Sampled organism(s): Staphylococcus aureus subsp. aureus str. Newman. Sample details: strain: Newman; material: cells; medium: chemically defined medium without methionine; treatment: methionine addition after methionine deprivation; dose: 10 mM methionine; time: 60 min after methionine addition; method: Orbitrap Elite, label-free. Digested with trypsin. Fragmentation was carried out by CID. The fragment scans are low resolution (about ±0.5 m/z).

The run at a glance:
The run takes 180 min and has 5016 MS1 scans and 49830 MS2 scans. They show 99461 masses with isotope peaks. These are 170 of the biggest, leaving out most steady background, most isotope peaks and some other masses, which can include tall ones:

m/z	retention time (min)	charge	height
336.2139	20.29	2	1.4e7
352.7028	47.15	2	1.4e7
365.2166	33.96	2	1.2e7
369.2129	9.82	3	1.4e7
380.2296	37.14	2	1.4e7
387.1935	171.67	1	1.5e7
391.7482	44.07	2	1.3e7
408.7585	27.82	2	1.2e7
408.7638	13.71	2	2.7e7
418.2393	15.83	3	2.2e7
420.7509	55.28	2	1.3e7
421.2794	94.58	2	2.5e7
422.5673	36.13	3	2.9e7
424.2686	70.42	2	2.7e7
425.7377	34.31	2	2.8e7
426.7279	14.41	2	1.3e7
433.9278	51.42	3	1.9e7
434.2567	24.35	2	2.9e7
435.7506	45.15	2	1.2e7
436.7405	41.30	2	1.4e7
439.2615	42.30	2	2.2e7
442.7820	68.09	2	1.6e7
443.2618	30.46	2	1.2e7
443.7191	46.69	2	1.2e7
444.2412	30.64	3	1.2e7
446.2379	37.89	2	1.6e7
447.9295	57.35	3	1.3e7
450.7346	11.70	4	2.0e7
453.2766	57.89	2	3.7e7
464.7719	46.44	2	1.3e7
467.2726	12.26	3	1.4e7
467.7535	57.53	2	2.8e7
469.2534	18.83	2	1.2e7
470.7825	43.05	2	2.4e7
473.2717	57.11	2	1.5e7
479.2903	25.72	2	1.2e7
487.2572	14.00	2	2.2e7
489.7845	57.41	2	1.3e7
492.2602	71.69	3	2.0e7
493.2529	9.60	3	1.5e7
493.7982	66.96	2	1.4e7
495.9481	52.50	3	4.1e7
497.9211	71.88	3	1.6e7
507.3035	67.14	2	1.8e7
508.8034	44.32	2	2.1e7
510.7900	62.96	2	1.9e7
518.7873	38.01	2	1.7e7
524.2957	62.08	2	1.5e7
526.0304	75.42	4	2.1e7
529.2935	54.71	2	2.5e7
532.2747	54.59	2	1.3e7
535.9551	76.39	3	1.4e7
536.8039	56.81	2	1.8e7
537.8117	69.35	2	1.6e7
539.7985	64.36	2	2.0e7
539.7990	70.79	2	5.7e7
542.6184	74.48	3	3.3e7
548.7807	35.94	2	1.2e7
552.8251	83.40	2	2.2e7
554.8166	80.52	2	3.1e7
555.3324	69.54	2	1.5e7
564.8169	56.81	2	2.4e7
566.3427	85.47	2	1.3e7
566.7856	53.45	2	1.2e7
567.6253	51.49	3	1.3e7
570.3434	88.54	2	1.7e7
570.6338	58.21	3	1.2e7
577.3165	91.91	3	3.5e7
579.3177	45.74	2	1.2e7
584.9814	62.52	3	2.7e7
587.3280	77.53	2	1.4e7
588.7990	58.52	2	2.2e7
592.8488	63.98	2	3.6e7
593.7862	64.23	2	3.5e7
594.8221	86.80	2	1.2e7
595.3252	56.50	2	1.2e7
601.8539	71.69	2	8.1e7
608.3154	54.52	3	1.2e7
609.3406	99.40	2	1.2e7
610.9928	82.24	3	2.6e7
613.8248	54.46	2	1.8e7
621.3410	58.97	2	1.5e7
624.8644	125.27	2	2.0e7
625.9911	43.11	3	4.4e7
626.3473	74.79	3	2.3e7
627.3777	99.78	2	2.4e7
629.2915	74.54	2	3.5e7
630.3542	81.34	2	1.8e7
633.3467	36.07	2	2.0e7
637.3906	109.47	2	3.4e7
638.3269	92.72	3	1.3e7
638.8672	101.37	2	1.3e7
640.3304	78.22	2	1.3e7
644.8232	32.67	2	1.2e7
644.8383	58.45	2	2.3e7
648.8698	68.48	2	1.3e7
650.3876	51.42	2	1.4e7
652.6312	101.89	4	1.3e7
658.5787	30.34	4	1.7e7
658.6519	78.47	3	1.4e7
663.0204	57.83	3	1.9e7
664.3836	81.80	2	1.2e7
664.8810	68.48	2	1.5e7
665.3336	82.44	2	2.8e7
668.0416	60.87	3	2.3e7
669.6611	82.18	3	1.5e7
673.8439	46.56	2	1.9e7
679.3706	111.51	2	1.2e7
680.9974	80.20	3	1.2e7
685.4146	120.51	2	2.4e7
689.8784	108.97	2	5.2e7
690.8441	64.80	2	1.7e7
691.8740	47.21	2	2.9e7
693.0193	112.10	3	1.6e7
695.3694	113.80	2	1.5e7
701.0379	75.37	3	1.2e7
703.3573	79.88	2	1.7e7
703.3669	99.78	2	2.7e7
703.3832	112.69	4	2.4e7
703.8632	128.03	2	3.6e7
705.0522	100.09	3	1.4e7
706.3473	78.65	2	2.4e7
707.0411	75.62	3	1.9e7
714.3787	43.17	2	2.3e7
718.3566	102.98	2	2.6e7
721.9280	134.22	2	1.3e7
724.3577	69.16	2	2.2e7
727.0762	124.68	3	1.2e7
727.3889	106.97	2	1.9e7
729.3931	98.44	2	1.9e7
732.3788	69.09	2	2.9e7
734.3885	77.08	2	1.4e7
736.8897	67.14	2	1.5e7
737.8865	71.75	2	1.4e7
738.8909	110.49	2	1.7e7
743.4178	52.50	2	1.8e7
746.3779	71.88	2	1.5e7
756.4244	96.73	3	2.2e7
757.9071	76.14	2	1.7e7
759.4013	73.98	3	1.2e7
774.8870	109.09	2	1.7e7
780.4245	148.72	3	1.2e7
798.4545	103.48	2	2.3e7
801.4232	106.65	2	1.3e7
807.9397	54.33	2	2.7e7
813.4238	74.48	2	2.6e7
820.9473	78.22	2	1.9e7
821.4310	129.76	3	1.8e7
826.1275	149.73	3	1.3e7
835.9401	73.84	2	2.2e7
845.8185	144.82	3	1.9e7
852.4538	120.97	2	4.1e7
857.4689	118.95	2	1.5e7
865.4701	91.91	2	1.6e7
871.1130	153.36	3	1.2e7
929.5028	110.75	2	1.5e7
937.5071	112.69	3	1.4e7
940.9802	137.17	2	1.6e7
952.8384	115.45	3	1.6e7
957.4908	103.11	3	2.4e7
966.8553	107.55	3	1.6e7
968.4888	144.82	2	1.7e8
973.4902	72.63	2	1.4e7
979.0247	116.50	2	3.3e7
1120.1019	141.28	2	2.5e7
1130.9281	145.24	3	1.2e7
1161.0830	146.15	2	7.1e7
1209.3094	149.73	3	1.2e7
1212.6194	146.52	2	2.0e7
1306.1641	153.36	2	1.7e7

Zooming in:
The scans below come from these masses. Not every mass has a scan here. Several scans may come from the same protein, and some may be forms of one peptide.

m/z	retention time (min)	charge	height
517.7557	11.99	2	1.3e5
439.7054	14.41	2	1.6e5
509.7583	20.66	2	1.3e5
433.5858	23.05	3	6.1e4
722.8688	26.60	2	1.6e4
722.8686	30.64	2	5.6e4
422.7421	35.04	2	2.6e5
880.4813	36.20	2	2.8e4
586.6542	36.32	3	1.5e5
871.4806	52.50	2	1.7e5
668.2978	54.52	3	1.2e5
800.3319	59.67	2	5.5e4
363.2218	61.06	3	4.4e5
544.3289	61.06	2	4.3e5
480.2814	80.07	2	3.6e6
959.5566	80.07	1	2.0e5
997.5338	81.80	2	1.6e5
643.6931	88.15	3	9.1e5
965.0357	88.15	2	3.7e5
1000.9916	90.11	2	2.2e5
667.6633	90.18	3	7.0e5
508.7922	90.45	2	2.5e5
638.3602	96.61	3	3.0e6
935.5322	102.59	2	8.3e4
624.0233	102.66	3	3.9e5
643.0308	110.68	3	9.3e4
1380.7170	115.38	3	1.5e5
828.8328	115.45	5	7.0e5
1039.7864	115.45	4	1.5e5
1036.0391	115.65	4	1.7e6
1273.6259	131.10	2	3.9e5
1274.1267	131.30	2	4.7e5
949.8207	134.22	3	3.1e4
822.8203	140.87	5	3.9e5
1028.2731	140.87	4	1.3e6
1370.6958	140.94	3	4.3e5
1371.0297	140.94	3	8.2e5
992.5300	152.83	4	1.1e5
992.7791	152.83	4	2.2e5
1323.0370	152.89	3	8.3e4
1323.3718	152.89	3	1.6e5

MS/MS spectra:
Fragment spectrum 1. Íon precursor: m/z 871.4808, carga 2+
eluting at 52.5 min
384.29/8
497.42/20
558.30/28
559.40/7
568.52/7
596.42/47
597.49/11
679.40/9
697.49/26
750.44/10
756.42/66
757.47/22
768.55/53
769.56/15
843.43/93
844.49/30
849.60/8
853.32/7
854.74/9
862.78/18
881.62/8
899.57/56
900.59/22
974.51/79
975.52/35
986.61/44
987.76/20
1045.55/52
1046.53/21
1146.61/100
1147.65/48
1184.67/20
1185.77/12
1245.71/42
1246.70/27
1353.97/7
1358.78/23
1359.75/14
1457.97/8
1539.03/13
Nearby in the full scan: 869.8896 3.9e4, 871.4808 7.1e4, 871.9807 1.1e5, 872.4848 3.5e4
Annotated peaks: y6+ 558.30, y8+ +PT 756.42, y9+ +S 843.43, y10+ +M 974.51, y11+ +A 1045.55, y12+ +T 1146.61, y13+ +V 1245.71, y14+ +L 1358.78, y15+ +V 1457.97, b4+ 384.29, b5+ +L 497.42, b6+ +V 596.42, b7+ +T 697.49, b8+ +A 768.55, b9+ +M 899.57, b10+ +S 986.61, b12+ +PT 1184.67, b7-H2O+ 679.40, b8-H2O+ 750.44, b9-H2O+ 881.62, a6+ 568.52, p-H2O++ 862.78, y6+ 13C 559.40, b6+ 13C 597.49, y8+ 13C 757.47, b8+ 13C 769.56, y9+ 13C 844.49, b9+ 13C 900.59, y10+ 13C 975.52, b10+ 13C 987.76, y11+ 13C 1046.53, y12+ 13C 1147.65, b12+ 13C 1185.77, y13+ 13C 1246.70, y14+ 13C 1359.75
Putative peptide: GKVVLVTAMSPTPAGEGK (prob. 0.99)
From: Formate--tetrahydrofolate ligase (fhs, A6QHR5)

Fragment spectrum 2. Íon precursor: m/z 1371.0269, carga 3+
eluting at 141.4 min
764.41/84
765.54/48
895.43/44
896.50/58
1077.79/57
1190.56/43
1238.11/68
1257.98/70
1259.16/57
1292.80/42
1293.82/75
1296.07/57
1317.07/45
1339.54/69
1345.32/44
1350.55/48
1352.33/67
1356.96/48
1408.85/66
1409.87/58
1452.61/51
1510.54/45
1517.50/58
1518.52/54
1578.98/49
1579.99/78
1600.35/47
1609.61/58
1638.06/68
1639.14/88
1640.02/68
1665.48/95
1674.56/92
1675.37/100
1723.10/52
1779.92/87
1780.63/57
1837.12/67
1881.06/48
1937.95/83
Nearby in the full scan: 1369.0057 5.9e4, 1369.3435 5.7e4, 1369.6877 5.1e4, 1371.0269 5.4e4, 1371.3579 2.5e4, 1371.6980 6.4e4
Annotated peaks: y6+ 764.41, y9+ +ALE 1077.79, y12+ +SED 1408.85, y14+ +GI 1578.98, b15+ 1638.06, b29++ 1517.50, b31++ +AL 1609.61, y6+ 13C 765.54, y12+ 13C 1409.87
Putative peptide: THLSDLDIANQSTLQPIKDIAASVGISEDALEPYGHYK picked at isotope +1 (prob. 0.10); else THLSDLDIAN[Deamidated]QSTLQPIKDIAASVGISEDALEPYGHYK (prob. 0.10); else THLSDLDIANQSTLQ[Deamidated]PIKDIAASVGISEDALEPYGHYK (prob. 0.10); else THLSDLDIANQ[Deamidated]STLQPIKDIAASVGISEDALEPYGHYK (prob. 0.10)
From: Formate--tetrahydrofolate ligase (fhs, A6QHR5), if the peptide is right

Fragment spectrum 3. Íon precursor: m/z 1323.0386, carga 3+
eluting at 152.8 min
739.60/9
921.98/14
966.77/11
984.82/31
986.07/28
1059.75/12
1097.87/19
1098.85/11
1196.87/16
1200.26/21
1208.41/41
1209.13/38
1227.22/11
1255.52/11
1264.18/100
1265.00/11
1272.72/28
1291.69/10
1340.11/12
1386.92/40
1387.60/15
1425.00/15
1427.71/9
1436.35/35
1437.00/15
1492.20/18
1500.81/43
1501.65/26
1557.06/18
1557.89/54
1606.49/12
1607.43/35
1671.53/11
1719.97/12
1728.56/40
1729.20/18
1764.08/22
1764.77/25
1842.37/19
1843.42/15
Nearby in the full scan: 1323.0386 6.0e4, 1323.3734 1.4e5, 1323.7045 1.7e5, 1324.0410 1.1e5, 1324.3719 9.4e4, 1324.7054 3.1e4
Annotated peaks: y8+ 984.82, y9+ +L 1097.87, y11+ +LE 1340.11, y15+ 1842.37, y15++ 921.98, y20++ 1208.41, y26++ 1557.06, y27++ +V 1606.49, b12+ 1196.87, b14+ +ID 1425.00, b17+ +QPN 1764.08, y8-H2O+ 966.77, b8-NH3+ 739.60, y9+ 13C 1098.85, y15+ 13C 1843.42
Putative peptide: GGVDLANEVLEVIDQPNSFKPLYELELPLEQKIEK (prob. 0.90)
From: Formate--tetrahydrofolate ligase (fhs, A6QHR5)

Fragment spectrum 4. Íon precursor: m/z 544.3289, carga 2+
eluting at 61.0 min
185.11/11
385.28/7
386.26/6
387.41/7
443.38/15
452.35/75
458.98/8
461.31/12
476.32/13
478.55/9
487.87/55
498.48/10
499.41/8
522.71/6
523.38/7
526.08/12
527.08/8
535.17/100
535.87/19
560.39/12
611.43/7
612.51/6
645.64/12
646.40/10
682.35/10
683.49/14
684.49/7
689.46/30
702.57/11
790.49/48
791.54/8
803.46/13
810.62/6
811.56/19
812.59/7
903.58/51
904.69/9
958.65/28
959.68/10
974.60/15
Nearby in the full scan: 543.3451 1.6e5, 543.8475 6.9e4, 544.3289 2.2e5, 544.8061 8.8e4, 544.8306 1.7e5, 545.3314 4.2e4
Annotated peaks: y3+ +WKK 461.31, y4+ +V 560.39, y5+ +E 689.46, y6+ +T 790.49, y7+ +L 903.58, y7++ 452.35, y8+ +A 974.60, y8++ 487.87, b2+ +IA 185.11, y3-H2O+ or y7-H2O++ 443.38, p-H2O++ 535.17, y6+ 13C 791.54, y7+ 13C 904.69
Putative peptide: IALTEVWKK (prob. 0.99)
From: Formate--tetrahydrofolate ligase (fhs, A6QHR5)

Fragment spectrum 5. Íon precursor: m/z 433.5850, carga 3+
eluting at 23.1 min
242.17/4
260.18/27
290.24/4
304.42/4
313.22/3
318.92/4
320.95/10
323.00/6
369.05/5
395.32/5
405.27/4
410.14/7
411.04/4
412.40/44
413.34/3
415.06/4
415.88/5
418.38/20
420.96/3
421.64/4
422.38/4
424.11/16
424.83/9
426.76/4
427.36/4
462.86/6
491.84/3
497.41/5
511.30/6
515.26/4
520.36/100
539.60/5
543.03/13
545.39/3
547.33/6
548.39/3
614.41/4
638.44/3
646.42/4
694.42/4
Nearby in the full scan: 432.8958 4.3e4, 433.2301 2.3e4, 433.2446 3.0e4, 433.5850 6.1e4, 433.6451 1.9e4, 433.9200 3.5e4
Annotated peaks: y2+ +LK 260.18, y5+ +VAD 545.39, y6+ +T 646.42, b9++ 520.36, b7-H2O++ 418.38
Putative peptide: [Carbamidomethyl]-DRKPVTVADLK (prob. 0.25); else DRK[Carbamidomethyl]PVTVADLK (prob. 0.20); else D[Carbamidomethyl]RKPVTVADLK (prob. 0.10)
From: Formate--tetrahydrofolate ligase (fhs, A6QHR5), if the peptide is right

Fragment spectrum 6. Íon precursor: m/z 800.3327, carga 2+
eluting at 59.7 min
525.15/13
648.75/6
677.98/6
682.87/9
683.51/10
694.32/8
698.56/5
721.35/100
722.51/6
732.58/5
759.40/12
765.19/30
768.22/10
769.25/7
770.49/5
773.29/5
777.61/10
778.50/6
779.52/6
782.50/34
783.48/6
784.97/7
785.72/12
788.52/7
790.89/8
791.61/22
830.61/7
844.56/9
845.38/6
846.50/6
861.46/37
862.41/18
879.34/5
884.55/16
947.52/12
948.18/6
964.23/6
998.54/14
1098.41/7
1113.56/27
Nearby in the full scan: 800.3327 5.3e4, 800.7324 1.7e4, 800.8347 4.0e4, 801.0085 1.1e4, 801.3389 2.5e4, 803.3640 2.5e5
Annotated peaks: y4+ 525.15, y6+ +PV 721.35, y7+ +Y 884.55, y8+ +N 998.54, y9+ +D 1113.56, b7+ 879.34, b7-H2O+ 861.46, p-H2O++ 791.61, y6+ 13C 722.51
Putative peptide: ENGWDNYPVC[Carbamidomethyl]M[Oxidation]AK (prob. 0.90)
From: Formate--tetrahydrofolate ligase (fhs, A6QHR5)

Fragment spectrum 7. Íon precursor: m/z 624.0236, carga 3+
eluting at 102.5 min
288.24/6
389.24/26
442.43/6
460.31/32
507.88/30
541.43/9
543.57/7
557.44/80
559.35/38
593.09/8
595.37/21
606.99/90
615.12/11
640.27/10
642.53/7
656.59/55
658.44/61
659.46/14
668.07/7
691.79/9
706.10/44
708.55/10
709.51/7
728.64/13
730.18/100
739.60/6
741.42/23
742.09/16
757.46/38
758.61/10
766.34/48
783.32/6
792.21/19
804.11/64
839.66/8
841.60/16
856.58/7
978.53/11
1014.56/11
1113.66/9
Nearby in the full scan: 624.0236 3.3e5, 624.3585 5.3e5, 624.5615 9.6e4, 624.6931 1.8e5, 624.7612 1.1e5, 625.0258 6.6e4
Annotated peaks: y2+ +IR 288.24, y3+ +T 389.24, y4+ +A 460.31, y5+ +V 559.35, y6+ +V 658.44, y7+ +V 757.46, y8+ +V 856.58, b10+ 1014.56, b10++ 507.88, b11+ +V 1113.66, b11++ 557.44, b12++ +V 606.99, b13++ +V 656.59, b14++ +V 706.10, b15++ +A 741.42, b16++ +T 792.21, y4-H2O+ 442.43, y5-H2O+ 541.43, y7-H2O+ 739.60, y6+ 13C 659.46, y7+ 13C 758.61
Putative peptide: VREAGFDPAAVVVVATIR (prob. 0.90)
From: Formate--tetrahydrofolate ligase (fhs, A6QHR5)

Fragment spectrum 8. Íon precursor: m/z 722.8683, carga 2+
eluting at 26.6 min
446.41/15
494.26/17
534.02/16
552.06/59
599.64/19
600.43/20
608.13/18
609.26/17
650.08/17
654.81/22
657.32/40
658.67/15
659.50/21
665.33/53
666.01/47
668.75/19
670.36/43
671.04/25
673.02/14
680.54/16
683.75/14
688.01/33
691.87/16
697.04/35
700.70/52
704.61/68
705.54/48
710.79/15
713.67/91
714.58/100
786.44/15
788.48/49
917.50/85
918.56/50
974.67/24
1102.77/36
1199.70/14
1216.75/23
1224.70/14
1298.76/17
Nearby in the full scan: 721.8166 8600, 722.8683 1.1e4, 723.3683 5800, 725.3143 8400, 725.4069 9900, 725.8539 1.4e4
Annotated peaks: y4+ 446.41, y6+ +NV 659.50, y7+ +E 788.48, y8+ +E 917.50, y9+ +K[Carbamidomethyl] 1102.77, y9++ 552.06, y11++ +NL 665.33, b5+ 657.32, b6+ +E 786.44, b10+ 1199.70, b10++ 600.43, b11+ +V 1298.76, b11++ 650.08, p-H2O++ 713.67, y8+ 13C 918.56
Putative peptide: DNLK[Carbamidomethyl]EENVEAVK (prob. 0.65); else DNLKE[Carbamidomethyl]ENVEAVK (prob. 0.05)
From: Formate--tetrahydrofolate ligase (fhs, A6QHR5), if the peptide is right

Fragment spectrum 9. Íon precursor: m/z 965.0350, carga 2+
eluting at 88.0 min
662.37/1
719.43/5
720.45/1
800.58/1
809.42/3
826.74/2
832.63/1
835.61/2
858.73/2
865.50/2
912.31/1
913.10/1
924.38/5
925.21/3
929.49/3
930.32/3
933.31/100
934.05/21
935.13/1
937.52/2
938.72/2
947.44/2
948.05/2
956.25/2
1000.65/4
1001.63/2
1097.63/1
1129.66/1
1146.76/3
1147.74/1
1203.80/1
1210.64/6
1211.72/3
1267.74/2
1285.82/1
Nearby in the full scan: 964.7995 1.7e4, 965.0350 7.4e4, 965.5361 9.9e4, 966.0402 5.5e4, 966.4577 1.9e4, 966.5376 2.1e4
Annotated peaks: y6+ 662.37, y7+ +G 719.43, y10+ +PAL 1000.65, y16++ 858.73, b8+ 929.49, b10+ +PA 1097.63, b11+ +L 1210.64, p-H2O++ 956.25, y7+ 13C 720.45, y10+ 13C 1001.63, b11+ 13C 1211.72
Putative peptide: NVM[Oxidation]VALREPALGPTFGIK (prob. 0.90)
From: Formate--tetrahydrofolate ligase (fhs, A6QHR5)

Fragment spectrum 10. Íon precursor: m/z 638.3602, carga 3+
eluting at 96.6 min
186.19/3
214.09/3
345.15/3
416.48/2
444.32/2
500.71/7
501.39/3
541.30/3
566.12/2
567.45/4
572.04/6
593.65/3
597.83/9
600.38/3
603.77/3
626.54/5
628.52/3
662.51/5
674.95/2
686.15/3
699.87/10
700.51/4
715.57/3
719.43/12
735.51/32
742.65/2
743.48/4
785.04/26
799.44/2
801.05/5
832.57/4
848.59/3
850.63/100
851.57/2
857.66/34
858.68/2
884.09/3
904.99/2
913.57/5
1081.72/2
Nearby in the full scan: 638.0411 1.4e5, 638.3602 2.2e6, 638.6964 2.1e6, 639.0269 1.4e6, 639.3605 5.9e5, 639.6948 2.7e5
Compared with scan 9, this peptide measures about 16.00 Da lighter. Recurring here: that scan's y6+ and y7+. Moved by the same mass, divided by the ion's charge: scan 9's b8+ to 913.57, b10+ to 1081.72, y16++ to 850.63.
Annotated peaks: y6+ 662.51, y7+ +G 719.43, y8+ +L 832.57, y13++ 699.87, y14++ +A 735.51, y15++ +V 785.04, y16++ +M 850.63, b2+ +NV 214.09, b3+ +M 345.15, b4+ +V 444.32, b6+ +AL 628.52, b8+ +RE 913.57, b10+ +PA 1081.72, b10++ 541.30, b11++ +L 597.83, b12++ +G 626.54, b13++ +P 674.95, b17++ 884.09, a2+ 186.19
Putative peptide: NVMVALREPALGPTFGIK (prob. 0.99)
From: Formate--tetrahydrofolate ligase (fhs, A6QHR5)

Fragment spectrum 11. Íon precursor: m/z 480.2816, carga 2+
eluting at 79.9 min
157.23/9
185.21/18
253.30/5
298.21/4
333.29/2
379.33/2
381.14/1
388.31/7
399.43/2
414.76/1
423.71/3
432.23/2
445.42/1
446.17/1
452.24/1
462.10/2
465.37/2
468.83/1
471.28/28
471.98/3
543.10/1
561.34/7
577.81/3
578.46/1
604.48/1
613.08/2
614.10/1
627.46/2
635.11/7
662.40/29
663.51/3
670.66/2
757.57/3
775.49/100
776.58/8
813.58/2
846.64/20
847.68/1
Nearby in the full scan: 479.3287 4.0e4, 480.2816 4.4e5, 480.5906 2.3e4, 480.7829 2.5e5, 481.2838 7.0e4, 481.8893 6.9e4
Relative to scan 4, this peptide measures about 128.09 Da lighter. Shared peaks include scan 4's b2+. Shifted by that mass: scan 4's y3+ to 333.29 (y2+ here), y4+ to 432.23 (y3+ here), y5+ to 561.34 (y4+ here), y6+ to 662.40 (y5+ here), y7+ to 775.49 (y6+ here).
Annotated peaks: y2+ +WK 333.29, y3+ +V 432.23, y4+ +E 561.34, y5+ +T 662.40, y6+ +L 775.49, y6++ 388.31, y7+ +A 846.64, b2+ +IA 185.21, b3+ +L 298.21, b6+ +TEV 627.46, y6-H2O+ 757.57, a2+ 157.23, p-H2O++ 471.28, y5+ 13C 663.51, y6+ 13C 776.58, y7+ 13C 847.68
Putative peptide: IALTEVWK (prob. 0.99)
From: Formate--tetrahydrofolate ligase (fhs, A6QHR5)

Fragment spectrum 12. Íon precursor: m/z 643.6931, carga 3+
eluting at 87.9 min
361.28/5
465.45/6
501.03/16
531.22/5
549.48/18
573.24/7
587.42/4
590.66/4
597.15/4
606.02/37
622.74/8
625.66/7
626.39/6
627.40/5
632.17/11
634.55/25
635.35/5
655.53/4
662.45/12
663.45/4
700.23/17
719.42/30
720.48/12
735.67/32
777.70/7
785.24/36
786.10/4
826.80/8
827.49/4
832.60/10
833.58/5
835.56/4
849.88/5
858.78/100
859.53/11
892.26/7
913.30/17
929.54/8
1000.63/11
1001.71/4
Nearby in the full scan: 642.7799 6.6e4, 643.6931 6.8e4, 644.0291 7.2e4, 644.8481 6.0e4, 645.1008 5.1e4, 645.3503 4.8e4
Same neutral mass as scan 9, in a different charge state and at about the same time. The peaks in common include scan 9's b8+, y6+, y7+, y10+ and y16++.
Annotated peaks: y6+ 662.45, y7+ +G 719.42, y8+ +L 832.60, y10+ +PA 1000.63, y10++ 501.03, y13++ +LRE 700.23, y14++ +A 735.67, y15++ +V 785.24, y16++ +M[Oxidation] 858.78, b3+ +NVM[Oxidation] 361.28, b5+ +VA 531.22, b8+ +LRE 929.54, b8++ 465.45, b10++ +PA 549.48, b11++ +L 606.02, b16++ 835.56, b17++ +I 892.26, b6-H2O+ 626.39, b12++ or y12-H2O++ 634.55, y6+ 13C 663.45, y7+ 13C 720.48, y8+ 13C 833.58, y10+ 13C 1001.71
Putative peptide: NVM[Oxidation]VALREPALGPTFGIK (prob. 0.99)
From: Formate--tetrahydrofolate ligase (fhs, A6QHR5)

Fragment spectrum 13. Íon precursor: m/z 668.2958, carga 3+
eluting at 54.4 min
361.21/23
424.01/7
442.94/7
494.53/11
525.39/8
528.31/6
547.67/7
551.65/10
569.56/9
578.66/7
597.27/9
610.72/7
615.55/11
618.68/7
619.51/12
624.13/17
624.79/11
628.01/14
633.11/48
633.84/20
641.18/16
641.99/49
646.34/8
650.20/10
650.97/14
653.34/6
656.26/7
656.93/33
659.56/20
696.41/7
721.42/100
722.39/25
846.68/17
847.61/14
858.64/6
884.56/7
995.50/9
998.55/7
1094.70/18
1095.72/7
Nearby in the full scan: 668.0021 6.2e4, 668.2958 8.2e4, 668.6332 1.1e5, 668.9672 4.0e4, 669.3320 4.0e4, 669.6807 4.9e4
Relative to scan 6, this peptide measures about 403.21 Da heavier. The peaks in common include scan 6's y4+, y6+ and y8+.
Annotated peaks: y4+ 525.39, y5+ +V 624.13, y6+ +P 721.42, y6++ 361.21, y7++ +Y 442.94, y8+ +N 998.55, y10++ +WD 650.20, b10++ 641.99, b10-H2O++ 633.11, y6+ 13C 722.39
Putative peptide: QFKENGWDNYPVC[Carbamidomethyl]M[Oxidation]AK (prob. 0.90)
From: Formate--tetrahydrofolate ligase (fhs, A6QHR5)

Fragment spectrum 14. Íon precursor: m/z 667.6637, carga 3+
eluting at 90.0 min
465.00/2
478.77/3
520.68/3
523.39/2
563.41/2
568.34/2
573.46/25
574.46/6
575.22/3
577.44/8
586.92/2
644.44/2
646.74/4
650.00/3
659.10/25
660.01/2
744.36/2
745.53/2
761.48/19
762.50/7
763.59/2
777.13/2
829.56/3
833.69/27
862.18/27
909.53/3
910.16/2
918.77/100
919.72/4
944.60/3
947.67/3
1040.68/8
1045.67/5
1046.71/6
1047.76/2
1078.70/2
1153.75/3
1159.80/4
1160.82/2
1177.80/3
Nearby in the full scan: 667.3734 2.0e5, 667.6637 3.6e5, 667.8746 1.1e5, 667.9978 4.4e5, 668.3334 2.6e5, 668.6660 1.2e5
Annotated peaks: y8+ 829.56, y9+ +D 944.60, y10+ +T 1045.67, y10++ 523.39, b15++ 777.13, b16++ +I 833.69, b17++ +G 862.18, b18++ +L 918.77, b6-H2O+ 577.44, b10-NH3+ 1040.68
Putative peptide: KPAALNM[Oxidation]DVTDDGHAIGLF (prob. 0.99)
From: Formate--tetrahydrofolate ligase (fhs, A6QHR5)

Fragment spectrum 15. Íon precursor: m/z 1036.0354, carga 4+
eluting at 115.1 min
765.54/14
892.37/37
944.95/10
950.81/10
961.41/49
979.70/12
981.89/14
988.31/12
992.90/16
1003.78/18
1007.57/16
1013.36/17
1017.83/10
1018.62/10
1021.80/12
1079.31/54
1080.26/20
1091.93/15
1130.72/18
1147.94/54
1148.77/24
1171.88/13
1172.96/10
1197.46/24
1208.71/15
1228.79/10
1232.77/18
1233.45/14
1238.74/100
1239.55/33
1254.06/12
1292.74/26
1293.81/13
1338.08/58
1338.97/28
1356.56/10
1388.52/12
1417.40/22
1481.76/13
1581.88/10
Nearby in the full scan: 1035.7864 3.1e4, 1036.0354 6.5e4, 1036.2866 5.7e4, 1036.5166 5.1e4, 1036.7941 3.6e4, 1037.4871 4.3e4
Annotated peaks: y9+ 961.41, y12+ +GC[Carbamidomethyl]N 1292.74, y21++ 1079.31, y22++ +H 1147.94, y23++ +V 1197.46, y24++ +L 1254.06, y26++ +PA 1338.08, y26+++ 892.37, y27++ +T 1388.52, y28++ +G 1417.40, y29++ +E 1481.76, y29+++ 988.31, y33+++ 1130.72, y36+++ +PNL 1238.74, b9+ 979.70, b23++ 1171.88, b28+++ 950.81, y31++ or b31-H2O++ 1581.88, y12+ 13C 1293.81
Putative peptide: DAIKPNLVQSIEGTPALVHGGPFAN[Deamidated]IAHGC[Carbamidomethyl]NSILATETAR (prob. 0.35); else DAIKPNLVQSIEGTPALVHGGPFANIAHGC[Carbamidomethyl]N[Deamidated]SILATETAR (prob. 0.35)
From: Formate--tetrahydrofolate ligase (fhs, A6QHR5), if the peptide is right

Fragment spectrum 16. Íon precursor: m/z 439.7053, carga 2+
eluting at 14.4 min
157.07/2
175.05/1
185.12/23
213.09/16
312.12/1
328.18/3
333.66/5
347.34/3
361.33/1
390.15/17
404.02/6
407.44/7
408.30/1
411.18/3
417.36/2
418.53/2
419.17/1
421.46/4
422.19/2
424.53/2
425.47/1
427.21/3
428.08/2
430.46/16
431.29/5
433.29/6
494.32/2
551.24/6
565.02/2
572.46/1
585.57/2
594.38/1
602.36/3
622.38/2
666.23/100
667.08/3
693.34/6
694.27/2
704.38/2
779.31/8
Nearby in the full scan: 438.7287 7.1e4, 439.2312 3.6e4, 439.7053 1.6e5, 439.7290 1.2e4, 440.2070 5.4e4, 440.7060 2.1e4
Annotated peaks: y4+ 551.24, y5+ +D 666.23, y5++ 333.66, y6+ +L 779.31, y6++ 390.15, b2+ +VL 213.09, b3+ +D 328.18, b6+ +M[Oxidation]ND 704.38, a2+ 185.12, p-H2O++ 430.46, y5+ 13C 667.08
Putative peptide: VLDM[Oxidation]NDR (prob. 0.99)
From: Formate--tetrahydrofolate ligase (fhs, A6QHR5)

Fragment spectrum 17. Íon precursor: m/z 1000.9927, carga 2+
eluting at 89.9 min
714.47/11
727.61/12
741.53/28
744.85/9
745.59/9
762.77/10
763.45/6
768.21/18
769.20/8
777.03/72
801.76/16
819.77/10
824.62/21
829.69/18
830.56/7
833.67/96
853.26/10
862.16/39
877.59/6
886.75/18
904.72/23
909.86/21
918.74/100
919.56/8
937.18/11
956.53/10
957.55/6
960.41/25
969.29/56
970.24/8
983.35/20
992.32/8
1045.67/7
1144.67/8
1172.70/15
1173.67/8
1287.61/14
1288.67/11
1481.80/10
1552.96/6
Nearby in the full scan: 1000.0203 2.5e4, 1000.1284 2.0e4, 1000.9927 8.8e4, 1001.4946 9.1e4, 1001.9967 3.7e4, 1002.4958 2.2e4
The same neutral mass as scan 14, at another charge and at about the same time. Shared peaks include scan 14's b15++, b16++, b17++, b18++ and y10+.
Annotated peaks: y7+ 714.47, y10+ +TDD 1045.67, y18++ 937.18, b9+ 956.53, b11+ +TD 1172.70, b12+ +D 1287.61, b14+ +GH 1481.80, b14++ 741.53, b15+ +A 1552.96, b15++ 777.03, b16++ +I 833.67, b17++ +G 862.16, b18++ +L 918.74, y16++ or b17-H2O++ 853.26, b9+ 13C 957.55, b11+ 13C 1173.67, b12+ 13C 1288.67
Putative peptide: KPAALNM[Oxidation]DVTDDGHAIGLF (prob. 0.99)
From: Formate--tetrahydrofolate ligase (fhs, A6QHR5)

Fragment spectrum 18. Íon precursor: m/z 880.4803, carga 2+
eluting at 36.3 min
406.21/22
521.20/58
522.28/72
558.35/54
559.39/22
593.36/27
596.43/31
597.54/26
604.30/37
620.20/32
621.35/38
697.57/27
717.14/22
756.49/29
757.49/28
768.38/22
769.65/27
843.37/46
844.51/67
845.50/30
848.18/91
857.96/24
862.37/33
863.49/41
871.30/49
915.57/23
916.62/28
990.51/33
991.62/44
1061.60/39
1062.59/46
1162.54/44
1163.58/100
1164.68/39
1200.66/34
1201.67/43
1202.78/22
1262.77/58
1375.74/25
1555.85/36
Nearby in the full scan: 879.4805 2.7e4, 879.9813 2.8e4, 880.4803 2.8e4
Annotated peaks: y6+ 558.35, y8+ +PT 756.49, y9+ +S 843.37, y10+ +M[Oxidation] 990.51, y11+ +A 1061.60, y12+ +T 1162.54, b6+ 596.43, b7+ +T 697.57, b8+ +A 768.38, b9+ +M[Oxidation] 915.57, b12+ +SPT 1200.66, p-NH3++ 871.30, y6+ 13C 559.39
Putative peptide: GKVVLVTAM[Oxidation]SPTPAGEGK picked at isotope +2 (prob. 0.90)
From: Formate--tetrahydrofolate ligase (fhs, A6QHR5)

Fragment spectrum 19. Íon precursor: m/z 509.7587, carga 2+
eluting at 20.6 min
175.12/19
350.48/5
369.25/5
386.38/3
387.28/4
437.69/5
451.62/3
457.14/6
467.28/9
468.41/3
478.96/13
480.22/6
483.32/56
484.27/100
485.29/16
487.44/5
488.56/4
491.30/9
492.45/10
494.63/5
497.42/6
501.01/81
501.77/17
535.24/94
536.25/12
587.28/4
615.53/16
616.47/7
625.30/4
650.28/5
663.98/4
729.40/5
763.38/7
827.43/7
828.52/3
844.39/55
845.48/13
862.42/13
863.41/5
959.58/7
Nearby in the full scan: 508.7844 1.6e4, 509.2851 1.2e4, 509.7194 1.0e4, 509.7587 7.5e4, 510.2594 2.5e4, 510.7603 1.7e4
Annotated peaks: y1+ +R 175.12, y4+ +MND 535.24, y5+ +D 650.28, y6+ +L 763.38, y7+ +V 862.42, b3+ +RVL 369.25, b4+ +D 484.27, b5+ +M 615.53, b6+ +N 729.40, b7+ +D 844.39, b4-NH3+ 467.28, b7-NH3+ 827.43, a5+ 587.28, p-H2O++ 501.01, b4-NH3+ 13C 468.41, b4+ 13C 485.29, y4+ 13C 536.25, b5+ 13C 616.47, b7-NH3+ 13C 828.52, b7+ 13C 845.48, y7+ 13C 863.41
Putative peptide: RVLDMNDR (prob. 0.99)
From: Formate--tetrahydrofolate ligase (fhs, A6QHR5)

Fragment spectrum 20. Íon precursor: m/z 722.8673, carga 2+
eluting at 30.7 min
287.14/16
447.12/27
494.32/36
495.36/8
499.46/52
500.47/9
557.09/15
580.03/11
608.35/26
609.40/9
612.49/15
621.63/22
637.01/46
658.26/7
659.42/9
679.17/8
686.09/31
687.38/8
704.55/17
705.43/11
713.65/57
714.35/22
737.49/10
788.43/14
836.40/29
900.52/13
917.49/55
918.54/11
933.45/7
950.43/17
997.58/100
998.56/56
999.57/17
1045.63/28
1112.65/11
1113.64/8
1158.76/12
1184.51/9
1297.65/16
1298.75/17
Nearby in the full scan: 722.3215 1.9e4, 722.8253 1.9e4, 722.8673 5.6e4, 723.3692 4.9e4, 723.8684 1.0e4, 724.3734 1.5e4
Annotated peaks: y6+ 659.42, y7+ +E 788.43, y8+ +E 917.49, y9+ +K 1045.63, y10+ +L 1158.76, y10++ 580.03, y11++ +N 637.01, b2+ +[Carbamidomethyl]-DN 287.14, b7+ 900.52, b8+ +V 999.57, b11+ +EAV 1298.75, p-H2O++ 713.65, y8+ 13C 918.54
Putative peptide: [Carbamidomethyl]-DNLKEENVEAVK (prob. 0.60); else D[Carbamidomethyl]NLKEENVEAVK (prob. 0.30)
From: Formate--tetrahydrofolate ligase (fhs, A6QHR5)

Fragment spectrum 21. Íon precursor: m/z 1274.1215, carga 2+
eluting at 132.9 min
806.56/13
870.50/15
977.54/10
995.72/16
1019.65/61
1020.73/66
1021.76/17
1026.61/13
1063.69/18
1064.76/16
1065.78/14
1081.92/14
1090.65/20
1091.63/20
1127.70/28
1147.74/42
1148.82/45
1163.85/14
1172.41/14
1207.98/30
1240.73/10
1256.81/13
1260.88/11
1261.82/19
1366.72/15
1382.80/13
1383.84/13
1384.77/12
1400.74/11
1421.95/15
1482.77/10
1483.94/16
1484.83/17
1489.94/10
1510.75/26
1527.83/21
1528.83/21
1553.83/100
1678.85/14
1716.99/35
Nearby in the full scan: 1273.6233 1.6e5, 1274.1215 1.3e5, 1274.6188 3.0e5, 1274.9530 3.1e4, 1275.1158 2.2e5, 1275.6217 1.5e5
Annotated peaks: y9+ 1019.65, y10+ +A 1090.65, y11+ +G 1147.74, y12+ +L 1260.88, b12+ 1400.74, b12-H2O+ 1382.80, b14-H2O+ 1510.75, b12-H2O+ 13C 1383.84
Putative peptide: TQYSFSDDQ[Deamidated]TLLGAPSGFEITIR (prob. 0.25); else TQ[Deamidated]YSFSDDQTLLGAPSGFEITIR (prob. 0.25)
From: Formate--tetrahydrofolate ligase (fhs, A6QHR5), if the peptide is right

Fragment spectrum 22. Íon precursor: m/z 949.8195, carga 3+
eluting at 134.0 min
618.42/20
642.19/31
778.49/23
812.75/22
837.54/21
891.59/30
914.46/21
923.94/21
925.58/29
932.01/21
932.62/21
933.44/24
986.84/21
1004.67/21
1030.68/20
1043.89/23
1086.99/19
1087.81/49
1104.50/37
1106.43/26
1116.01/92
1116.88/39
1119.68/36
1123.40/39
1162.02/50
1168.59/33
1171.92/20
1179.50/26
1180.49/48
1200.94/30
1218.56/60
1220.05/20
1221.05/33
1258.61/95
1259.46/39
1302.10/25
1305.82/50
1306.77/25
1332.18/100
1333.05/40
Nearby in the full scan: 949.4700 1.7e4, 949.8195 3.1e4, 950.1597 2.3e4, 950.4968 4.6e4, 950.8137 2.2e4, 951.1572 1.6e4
Annotated peaks: y7+ 837.54, y10+ +DTD 1168.59, y11+ +H 1305.82, y16++ 932.62, y20++ 1116.01, y21++ +E 1180.49, y23++ +GV 1258.61, b5+ 618.42, b12++ 642.19, b22++ 1220.05, b23++ +Y 1302.10, b20++ or y20-H2O++ 1106.43, y11+ 13C 1306.77
Putative peptide: [Carbamidomethyl]-KFGVEPVVAINAFIHDTDAEVEYVK (prob. 0.30); else K[Carbamidomethyl]FGVEPVVAINAFIHDTDAEVEYVK (prob. 0.05)
From: Formate--tetrahydrofolate ligase (fhs, A6QHR5), if the peptide is right

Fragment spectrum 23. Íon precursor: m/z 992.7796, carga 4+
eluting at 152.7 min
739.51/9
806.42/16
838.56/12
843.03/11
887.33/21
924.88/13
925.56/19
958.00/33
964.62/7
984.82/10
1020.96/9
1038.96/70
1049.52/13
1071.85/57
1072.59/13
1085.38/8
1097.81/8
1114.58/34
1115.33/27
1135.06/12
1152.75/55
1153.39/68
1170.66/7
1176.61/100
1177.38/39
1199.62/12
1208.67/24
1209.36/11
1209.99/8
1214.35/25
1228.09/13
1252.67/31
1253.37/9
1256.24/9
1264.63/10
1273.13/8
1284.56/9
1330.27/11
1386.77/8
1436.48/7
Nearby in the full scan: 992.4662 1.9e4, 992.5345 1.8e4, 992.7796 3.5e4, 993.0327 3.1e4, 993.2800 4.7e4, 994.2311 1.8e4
Annotated peaks: y8+ 984.82, y9+ +L 1097.81, y20+++ 806.42, y21++ +Q 1273.13, y22++ +D 1330.27, y23++ +I 1386.77, y23+++ 924.88, y24+++ +V 958.00, y26+++ +LE 1038.96, y27+++ +V 1071.85, y28+++ +E 1114.58, y29+++ +N 1152.75, y30+++ +A 1176.61, y31+++ +L 1214.35, y32+++ +D 1252.67, y7+ or y22+++ 887.33, y20++ or y10-H2O+ 1208.67
Putative peptide: GGVDLANEVLEVIDQPN[Deamidated]SFKPLYELELPLEQKIEK (prob. 0.40); else GGVDLANEVLEVIDQPNSFKPLYELELPLEQKIEK picked at isotope +1 (prob. 0.15); else GGVDLANEVLEVIDQPNSFKPLYELELPLEQ[Deamidated]KIEK (prob. 0.10); else GGVDLANEVLEVIDQ[Deamidated]PNSFKPLYELELPLEQKIEK (prob. 0.05)
From: Formate--tetrahydrofolate ligase (fhs, A6QHR5), if the peptide is right

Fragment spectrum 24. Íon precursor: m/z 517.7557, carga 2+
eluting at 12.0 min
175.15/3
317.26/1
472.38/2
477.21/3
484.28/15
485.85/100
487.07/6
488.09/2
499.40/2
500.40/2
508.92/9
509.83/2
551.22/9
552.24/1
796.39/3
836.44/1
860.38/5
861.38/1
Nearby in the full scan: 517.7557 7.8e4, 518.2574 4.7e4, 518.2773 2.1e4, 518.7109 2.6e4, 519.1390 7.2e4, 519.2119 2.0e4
Relative to scan 19, this peptide measures about 15.99 Da heavier. The peaks in common include scan 19's b4+ and y1+. Moved by the same mass: that scan's y4+ to 551.22.
Annotated peaks: y1+ +R 175.15, y4+ +M[Oxidation]ND 551.22, b4+ 484.28, p-H2O++ 508.92, y4+ 13C 552.24
Putative peptide: RVLDM[Oxidation]NDR (prob. 0.90)
From: Formate--tetrahydrofolate ligase (fhs, A6QHR5)

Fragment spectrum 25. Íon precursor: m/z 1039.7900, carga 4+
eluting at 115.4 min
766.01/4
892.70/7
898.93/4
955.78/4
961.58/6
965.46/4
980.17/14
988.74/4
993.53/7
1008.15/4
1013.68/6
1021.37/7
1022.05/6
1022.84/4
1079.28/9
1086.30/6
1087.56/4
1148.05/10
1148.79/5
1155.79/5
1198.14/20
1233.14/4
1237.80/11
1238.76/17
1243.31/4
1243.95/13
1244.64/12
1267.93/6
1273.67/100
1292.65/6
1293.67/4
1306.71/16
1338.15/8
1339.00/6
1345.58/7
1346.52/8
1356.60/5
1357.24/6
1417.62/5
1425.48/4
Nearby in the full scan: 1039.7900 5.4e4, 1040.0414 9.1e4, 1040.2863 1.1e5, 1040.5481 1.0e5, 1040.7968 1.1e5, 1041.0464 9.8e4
Annotated peaks: y12+ 1292.65, y21++ 1079.28, y22++ +H[Oxidation] 1155.79, y26++ 1345.58, y36+++ 1243.95, y36-H2O+++ 1237.80, y12+ 13C 1293.67
Putative peptide: DAIKPNLVQSIEGTPALVH[Oxidation]GGPFANIAHGC[Carbamidomethyl]NSILATETAR (prob. 0.10); else DAIKPNLVQSIEGTP[Oxidation]ALVHGGPFANIAHGC[Carbamidomethyl]NSILATETAR (prob. 0.10); else DAIKP[Oxidation]NLVQSIEGTPALVHGGPFANIAHGC[Carbamidomethyl]NSILATETAR (prob. 0.05)
From: Formate--tetrahydrofolate ligase (fhs, A6QHR5), if the peptide is right

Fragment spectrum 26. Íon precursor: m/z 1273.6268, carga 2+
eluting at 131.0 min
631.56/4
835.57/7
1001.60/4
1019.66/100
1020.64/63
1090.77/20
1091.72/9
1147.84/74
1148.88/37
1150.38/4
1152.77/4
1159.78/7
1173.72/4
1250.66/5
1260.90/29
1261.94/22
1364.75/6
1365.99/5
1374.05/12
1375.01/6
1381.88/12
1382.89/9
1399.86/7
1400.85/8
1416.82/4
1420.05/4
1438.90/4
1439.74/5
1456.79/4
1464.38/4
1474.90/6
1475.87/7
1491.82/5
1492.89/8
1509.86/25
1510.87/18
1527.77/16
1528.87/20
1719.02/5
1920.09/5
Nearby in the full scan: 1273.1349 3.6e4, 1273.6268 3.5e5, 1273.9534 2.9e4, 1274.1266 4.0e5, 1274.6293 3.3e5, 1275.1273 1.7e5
Annotated peaks: y5+ 631.56, y7+ +GF 835.57, y9+ +PS 1019.66, y10+ +A 1090.77, y11+ +G 1147.84, y12+ +L 1260.90, y13+ +L 1374.05, y14+ +T 1474.90, y18+ 1920.09, b10+ 1173.72, b12+ +LL 1399.86, b13+ +G 1456.79, b14+ +A 1527.77, y9-H2O+ 1001.60, y21-H2O++ 1150.38, b12-H2O+ 1381.88, b13-H2O+ 1438.90, b13-NH3+ 1439.74, b14-H2O+ 1509.86, y9+ 13C 1020.64, y10+ 13C 1091.72, y11+ 13C 1148.88, y12+ 13C 1261.94, y13+ 13C 1375.01, b12-H2O+ 13C 1382.89, b12+ 13C 1400.85, y14+ 13C 1475.87
Putative peptide: TQYSFSDDQTLLGAPSGFEITIR (prob. 0.90)
From: Formate--tetrahydrofolate ligase (fhs, A6QHR5)

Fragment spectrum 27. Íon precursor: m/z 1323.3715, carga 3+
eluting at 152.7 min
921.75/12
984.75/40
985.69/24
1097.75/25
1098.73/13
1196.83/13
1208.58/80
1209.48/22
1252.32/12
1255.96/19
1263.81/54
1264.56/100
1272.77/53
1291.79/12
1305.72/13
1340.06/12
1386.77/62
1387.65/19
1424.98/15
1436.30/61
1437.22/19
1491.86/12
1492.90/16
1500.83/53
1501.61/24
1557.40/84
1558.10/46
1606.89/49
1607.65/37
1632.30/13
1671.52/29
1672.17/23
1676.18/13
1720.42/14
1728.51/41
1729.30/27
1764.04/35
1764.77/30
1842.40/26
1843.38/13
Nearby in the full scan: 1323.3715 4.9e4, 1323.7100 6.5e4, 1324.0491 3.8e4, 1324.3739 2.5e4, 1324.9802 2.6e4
Compared with scan 3, the neutral mass is about 1.00 Da heavier. Recurring here: that scan's b12+, b14+, y8+, y11+, y15+, y15++, y26++ and y27++.
Annotated peaks: y8+ 984.75, y11+ +LEL 1340.06, y15+ 1842.40, y15++ 921.75, y21++ 1272.77, y23++ +ID 1386.77, y25++ +EV 1500.83, y26++ +L 1557.40, y27++ +V 1606.89, y28++ +E 1671.52, y29++ +N 1728.51, y30++ +A 1764.04, b12+ 1196.83, b14+ +ID 1424.98, b27++ 1492.90, b13-H2O+ 1291.79, y9+ or b11+ 1097.75, b26++ or y24++ 1436.30, y8+ 13C 985.69, y15+ 13C 1843.38
Putative peptide: GGVDLANEVLEVIDQPN[Deamidated]SFKPLYELELPLEQKIEK (prob. 0.75); else GGVDLANEVLEVIDQ[Deamidated]PNSFKPLYELELPLEQKIEK (prob. 0.15)
From: Formate--tetrahydrofolate ligase (fhs, A6QHR5)

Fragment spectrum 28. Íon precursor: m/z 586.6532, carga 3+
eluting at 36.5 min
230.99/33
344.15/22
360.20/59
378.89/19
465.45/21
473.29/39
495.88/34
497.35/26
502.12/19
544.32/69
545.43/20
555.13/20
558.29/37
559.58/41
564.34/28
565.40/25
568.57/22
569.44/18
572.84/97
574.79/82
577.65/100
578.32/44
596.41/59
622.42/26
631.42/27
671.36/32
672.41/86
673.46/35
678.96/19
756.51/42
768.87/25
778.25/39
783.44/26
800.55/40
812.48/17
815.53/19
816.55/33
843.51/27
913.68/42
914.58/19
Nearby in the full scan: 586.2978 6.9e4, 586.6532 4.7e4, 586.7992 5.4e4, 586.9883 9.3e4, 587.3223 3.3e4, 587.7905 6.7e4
Compared with scan 1, the neutral mass is about 15.99 Da heavier. The peaks in common include that scan's b5+, b6+, y6+, y8+ and y9+.
Annotated peaks: y6+ 558.29, y8+ +PT 756.51, y8++ 378.89, y9+ +S 843.51, y10++ +M[Oxidation] 495.88, y13++ +VTA 631.42, b5+ 497.35, b6+ +V 596.41, b10++ 502.12, b16++ 778.25, y13-H2O++ 622.42, y14-H2O++ 678.96, b16-H2O++ 768.87
Putative peptide: GKVVLVTAM[Oxidation]SPTPAGEGK (prob. 0.90)
From: Formate--tetrahydrofolate ligase (fhs, A6QHR5)

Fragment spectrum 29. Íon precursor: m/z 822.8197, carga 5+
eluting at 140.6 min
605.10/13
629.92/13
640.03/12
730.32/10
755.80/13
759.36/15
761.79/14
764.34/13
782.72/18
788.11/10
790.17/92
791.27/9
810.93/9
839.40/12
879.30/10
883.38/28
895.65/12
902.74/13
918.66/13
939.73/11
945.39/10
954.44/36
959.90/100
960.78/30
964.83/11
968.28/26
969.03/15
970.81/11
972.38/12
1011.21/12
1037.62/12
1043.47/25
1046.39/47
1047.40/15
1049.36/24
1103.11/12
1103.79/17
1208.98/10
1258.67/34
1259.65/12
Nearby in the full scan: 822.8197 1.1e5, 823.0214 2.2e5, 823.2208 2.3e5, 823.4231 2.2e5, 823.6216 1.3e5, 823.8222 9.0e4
Annotated peaks: y13++ 761.79, y14++ +G 790.17, y17++ +ASV 918.66, y18++ +A 954.44, y29+++ 1049.36, b8+ 895.65, b11++ +ANQ 605.10, b14++ +STL 755.80, b19++ 1046.39
Putative peptide: THLSDLDIANQSTLQPIKDIAASVGISEDALEPYGHYK (prob. 0.90)
From: Formate--tetrahydrofolate ligase (fhs, A6QHR5)

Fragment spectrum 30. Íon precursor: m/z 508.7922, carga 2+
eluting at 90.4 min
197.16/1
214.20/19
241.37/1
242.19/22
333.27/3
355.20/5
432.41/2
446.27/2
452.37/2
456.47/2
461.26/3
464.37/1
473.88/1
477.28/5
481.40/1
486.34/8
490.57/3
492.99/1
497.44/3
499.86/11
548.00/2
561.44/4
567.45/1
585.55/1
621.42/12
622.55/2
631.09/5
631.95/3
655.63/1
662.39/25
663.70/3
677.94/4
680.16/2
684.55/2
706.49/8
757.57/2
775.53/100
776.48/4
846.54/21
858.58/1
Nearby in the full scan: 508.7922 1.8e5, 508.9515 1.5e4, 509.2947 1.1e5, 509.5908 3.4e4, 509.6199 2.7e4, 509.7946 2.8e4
Relative to scan 11, this peptide measures about 57.02 Da heavier. Shared peaks include scan 11's y2+, y4+, y5+, y6+ and y7+. Moved by the same mass: scan 11's b2+ to 242.19, b3+ to 355.20, b6+ to 684.55.
Annotated peaks: y2+ +WK 333.27, y4+ +EV 561.44, y5+ +T 662.39, y6+ +L 775.53, y7+ +A 846.54, b2+ +[Carbamidomethyl]-IA 242.19, b3+ +L 355.20, b4+ +T 456.47, b6+ +EV 684.55, a2+ 214.20, p-H2O++ 499.86, y6+ 13C 776.48
Putative peptide: [Carbamidomethyl]-IALTEVWK (prob. 0.65)
From: Formate--tetrahydrofolate ligase (fhs, A6QHR5), if the peptide is right

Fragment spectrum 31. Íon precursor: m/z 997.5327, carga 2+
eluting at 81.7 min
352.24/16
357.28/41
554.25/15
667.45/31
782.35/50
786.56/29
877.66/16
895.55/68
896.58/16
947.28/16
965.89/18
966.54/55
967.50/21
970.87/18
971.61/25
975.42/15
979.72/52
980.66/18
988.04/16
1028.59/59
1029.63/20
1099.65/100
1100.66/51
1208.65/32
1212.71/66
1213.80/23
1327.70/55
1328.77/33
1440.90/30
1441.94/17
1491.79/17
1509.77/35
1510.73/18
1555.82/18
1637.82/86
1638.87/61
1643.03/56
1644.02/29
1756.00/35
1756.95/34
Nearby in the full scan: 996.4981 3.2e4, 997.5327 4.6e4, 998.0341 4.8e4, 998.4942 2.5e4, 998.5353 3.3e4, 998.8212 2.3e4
Annotated peaks: y3+ +PIK 357.28, y7+ 786.56, y9+ +NQ 1028.59, y10+ +A 1099.65, y11+ +I 1212.71, y12+ +D 1327.70, y13+ +L 1440.90, y14+ +D 1555.82, y15+ +S 1643.03, y16+ +L 1756.00, y17++ +H 947.28, b3+ +THL 352.24, b5+ +SD 554.25, b6+ +L 667.45, b7+ +D 782.35, b8+ +I 895.55, b9+ +A 966.54, b11+ +NQ 1208.65, b14+ +STL 1509.77, b15+ +Q 1637.82, b14-H2O+ 1491.79, b9+ 13C 967.50, y9+ 13C 1029.63, y10+ 13C 1100.66, y11+ 13C 1213.80, y12+ 13C 1328.77, y13+ 13C 1441.94, b14+ 13C 1510.73, b15+ 13C 1638.87, y15+ 13C 1644.02, y16+ 13C 1756.95
Putative peptide: THLSDLDIANQSTLQPIK (prob. 0.99)
From: Formate--tetrahydrofolate ligase (fhs, A6QHR5)

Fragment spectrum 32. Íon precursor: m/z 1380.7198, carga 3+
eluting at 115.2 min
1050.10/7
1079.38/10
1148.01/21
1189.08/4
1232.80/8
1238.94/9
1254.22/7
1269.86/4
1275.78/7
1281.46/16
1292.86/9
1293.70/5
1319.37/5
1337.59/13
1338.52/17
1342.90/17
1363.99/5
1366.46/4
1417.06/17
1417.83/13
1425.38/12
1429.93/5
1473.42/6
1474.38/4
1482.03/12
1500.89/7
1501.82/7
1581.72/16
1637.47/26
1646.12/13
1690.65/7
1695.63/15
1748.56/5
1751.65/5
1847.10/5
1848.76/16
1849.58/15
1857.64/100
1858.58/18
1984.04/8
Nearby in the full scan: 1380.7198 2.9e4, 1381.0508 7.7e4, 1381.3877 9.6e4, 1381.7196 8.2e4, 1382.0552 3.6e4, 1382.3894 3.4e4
Annotated peaks: y12+ 1292.86, y13+ +H 1429.93, y14+ +A 1500.89, y21++ 1079.38, y22++ +H 1148.01, y28++ 1417.06, y34++ 1751.65, y37+++ +KPN 1281.46, b18+ 1847.10, b33++ 1690.65, y12-NH3+ 1275.78, y31++ or b31-H2O++ 1581.72, y12+ 13C 1293.70, y14+ 13C 1501.82
Putative peptide: DAIKPNLVQSIEGTPALVHGGPFANIAHGC[Carbamidomethyl]NSILATETAR (prob. 0.90)
From: Formate--tetrahydrofolate ligase (fhs, A6QHR5)

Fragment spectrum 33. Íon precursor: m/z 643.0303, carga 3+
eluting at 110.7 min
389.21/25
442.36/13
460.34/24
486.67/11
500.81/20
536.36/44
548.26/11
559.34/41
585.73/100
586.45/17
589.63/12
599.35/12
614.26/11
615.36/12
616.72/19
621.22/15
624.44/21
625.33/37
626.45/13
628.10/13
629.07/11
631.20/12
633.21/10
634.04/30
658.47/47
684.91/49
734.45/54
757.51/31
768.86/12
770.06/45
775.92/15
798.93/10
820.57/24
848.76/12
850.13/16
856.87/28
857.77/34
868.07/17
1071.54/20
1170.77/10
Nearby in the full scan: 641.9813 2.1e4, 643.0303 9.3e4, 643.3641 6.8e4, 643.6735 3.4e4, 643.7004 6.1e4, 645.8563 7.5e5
Annotated peaks: y3+ +TIR 389.21, y4+ +A 460.34, y5+ +V 559.34, y6+ +V 658.47, y7+ +V 757.51, y11++ 548.26, b9++ 500.81, b10+ +A 1071.54, b10++ 536.36, b11++ +V 585.73, b13++ +VV 684.91, b14++ +V 734.45, b15++ +A 770.06, b16++ +T 820.57, y16-H2O++ 798.93, b17-H2O++ 868.07, b3+ or y4-H2O+ 442.36
Putative peptide: [Carbamidomethyl]-VREAGFDPAAVVVVATIR (prob. 0.50); else VREAGFD[Carbamidomethyl]PAAVVVVATIR (prob. 0.15)
From: Formate--tetrahydrofolate ligase (fhs, A6QHR5), if the peptide is right

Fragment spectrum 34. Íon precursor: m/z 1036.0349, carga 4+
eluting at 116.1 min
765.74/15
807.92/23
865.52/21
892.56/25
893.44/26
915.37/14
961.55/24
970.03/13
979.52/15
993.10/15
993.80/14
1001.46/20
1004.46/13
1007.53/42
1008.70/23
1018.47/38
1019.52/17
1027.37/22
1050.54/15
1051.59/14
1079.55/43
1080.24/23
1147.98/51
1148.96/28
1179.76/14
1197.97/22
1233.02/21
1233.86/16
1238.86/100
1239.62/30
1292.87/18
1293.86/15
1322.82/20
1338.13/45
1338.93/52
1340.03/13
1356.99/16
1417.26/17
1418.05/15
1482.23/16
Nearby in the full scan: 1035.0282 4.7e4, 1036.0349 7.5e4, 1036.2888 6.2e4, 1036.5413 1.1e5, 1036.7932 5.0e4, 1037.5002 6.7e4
Against scan 32, this peptide measures about 0.97 Da heavier. The peaks in common include that scan's y21++, y22++ and y28++.
Annotated peaks: y9+ 961.55, y15++ 807.92, y21++ 1079.55, y22++ +H 1147.98, y26++ 1338.13, y26+++ 892.56, y28++ +GT 1417.26, y36+++ 1238.86, b9+ 979.52, b11+ +SI 1179.76
Putative peptide: DAIKPNLVQSIEGTPALVHGGPFANIAHGC[Carbamidomethyl]N[Deamidated]SILATETAR (prob. 0.50); else DAIKPNLVQSIEGTPALVHGGPFAN[Deamidated]IAHGC[Carbamidomethyl]NSILATETAR (prob. 0.25)
From: Formate--tetrahydrofolate ligase (fhs, A6QHR5), if the peptide is right

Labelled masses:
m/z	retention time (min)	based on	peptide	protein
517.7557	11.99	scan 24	RVLDM[Oxidation]NDR	fhs
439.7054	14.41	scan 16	VLDM[Oxidation]NDR	fhs
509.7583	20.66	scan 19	RVLDMNDR	fhs
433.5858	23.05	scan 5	[Carbamidomethyl]-DRKPVTVADLK (only a guess)	fhs, if the peptide is right
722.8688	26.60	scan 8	DNLK[Carbamidomethyl]EENVEAVK (uncertain)	fhs, if the peptide is right
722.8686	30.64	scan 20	[Carbamidomethyl]-DNLKEENVEAVK (site uncertain)	fhs
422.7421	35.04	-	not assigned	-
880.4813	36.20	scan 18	GKVVLVTAM[Oxidation]SPTPAGEGK picked at isotope +2	fhs
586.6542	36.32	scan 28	GKVVLVTAM[Oxidation]SPTPAGEGK	fhs
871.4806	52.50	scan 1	GKVVLVTAMSPTPAGEGK	fhs
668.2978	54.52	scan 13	QFKENGWDNYPVC[Carbamidomethyl]M[Oxidation]AK	fhs
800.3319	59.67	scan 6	ENGWDNYPVC[Carbamidomethyl]M[Oxidation]AK	fhs
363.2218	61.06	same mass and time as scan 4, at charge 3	IALTEVWKK	fhs
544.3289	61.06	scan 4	IALTEVWKK	fhs
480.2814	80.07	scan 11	IALTEVWK	fhs
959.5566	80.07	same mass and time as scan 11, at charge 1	IALTEVWK	fhs
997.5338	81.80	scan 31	THLSDLDIANQSTLQPIK	fhs
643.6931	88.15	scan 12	NVM[Oxidation]VALREPALGPTFGIK	fhs
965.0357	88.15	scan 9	NVM[Oxidation]VALREPALGPTFGIK	fhs
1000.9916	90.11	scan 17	KPAALNM[Oxidation]DVTDDGHAIGLF	fhs
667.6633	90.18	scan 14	KPAALNM[Oxidation]DVTDDGHAIGLF	fhs
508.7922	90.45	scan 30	[Carbamidomethyl]-IALTEVWK (uncertain)	fhs, if the peptide is right
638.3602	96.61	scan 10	NVMVALREPALGPTFGIK	fhs
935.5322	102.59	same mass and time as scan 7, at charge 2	VREAGFDPAAVVVVATIR	fhs
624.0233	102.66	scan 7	VREAGFDPAAVVVVATIR	fhs
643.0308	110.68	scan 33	[Carbamidomethyl]-VREAGFDPAAVVVVATIR (only a guess)	fhs, if the peptide is right
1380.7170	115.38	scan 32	DAIKPNLVQSIEGTPALVHGGPFANIAHGC[Carbamidomethyl]NSILATETAR	fhs
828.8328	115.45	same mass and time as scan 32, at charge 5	DAIKPNLVQSIEGTPALVHGGPFANIAHGC[Carbamidomethyl]NSILATETAR	fhs
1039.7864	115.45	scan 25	DAIKPNLVQSIEGTPALVH[Oxidation]GGPFANIAHGC[Carbamidomethyl]NSILATETAR (only a guess)	fhs, if the peptide is right
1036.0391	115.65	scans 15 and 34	DAIKPNLVQSIEGTPALVHGGPFANIAHGC[Carbamidomethyl]N[Deamidated]SILATETAR (uncertain)	fhs, if the peptide is right
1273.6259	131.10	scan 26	TQYSFSDDQTLLGAPSGFEITIR	fhs
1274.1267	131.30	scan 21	TQYSFSDDQ[Deamidated]TLLGAPSGFEITIR (only a guess)	fhs, if the peptide is right
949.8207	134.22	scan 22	[Carbamidomethyl]-KFGVEPVVAINAFIHDTDAEVEYVK (only a guess)	fhs, if the peptide is right
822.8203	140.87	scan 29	THLSDLDIANQSTLQPIKDIAASVGISEDALEPYGHYK	fhs
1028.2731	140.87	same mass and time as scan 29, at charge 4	THLSDLDIANQSTLQPIKDIAASVGISEDALEPYGHYK	fhs
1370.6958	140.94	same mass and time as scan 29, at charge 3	THLSDLDIANQSTLQPIKDIAASVGISEDALEPYGHYK	fhs
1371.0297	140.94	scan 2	THLSDLDIANQSTLQPIKDIAASVGISEDALEPYGHYK picked at isotope +1 (only a guess)	fhs, if the peptide is right
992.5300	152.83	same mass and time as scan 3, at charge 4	GGVDLANEVLEVIDQPNSFKPLYELELPLEQKIEK	fhs
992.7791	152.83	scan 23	GGVDLANEVLEVIDQPN[Deamidated]SFKPLYELELPLEQKIEK (only a guess)	fhs, if the peptide is right
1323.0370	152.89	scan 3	GGVDLANEVLEVIDQPNSFKPLYELELPLEQKIEK	fhs
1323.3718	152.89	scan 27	GGVDLANEVLEVIDQPN[Deamidated]SFKPLYELELPLEQKIEK (site uncertain)	fhs

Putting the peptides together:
- Scans 1, 3, 4, 6, 7, 9, 10, 11, 12, 13, 14, 16, 17, 18, 19, 20, 24, 26, 27, 28, 29, 31 and 32: 16 peptides of Formate--tetrahydrofolate ligase (fhs, A6QHR5). These scans cover residues 2-39, 54-71, 88-105, 165-172, 250-289, 315-332, 343-354, 403-411, 415-449, 472-510 and 537-555 of its 555 residues. Scans 2, 5, 8, 15, 21, 22, 23, 25, 30, 33 and 34 may belong here too.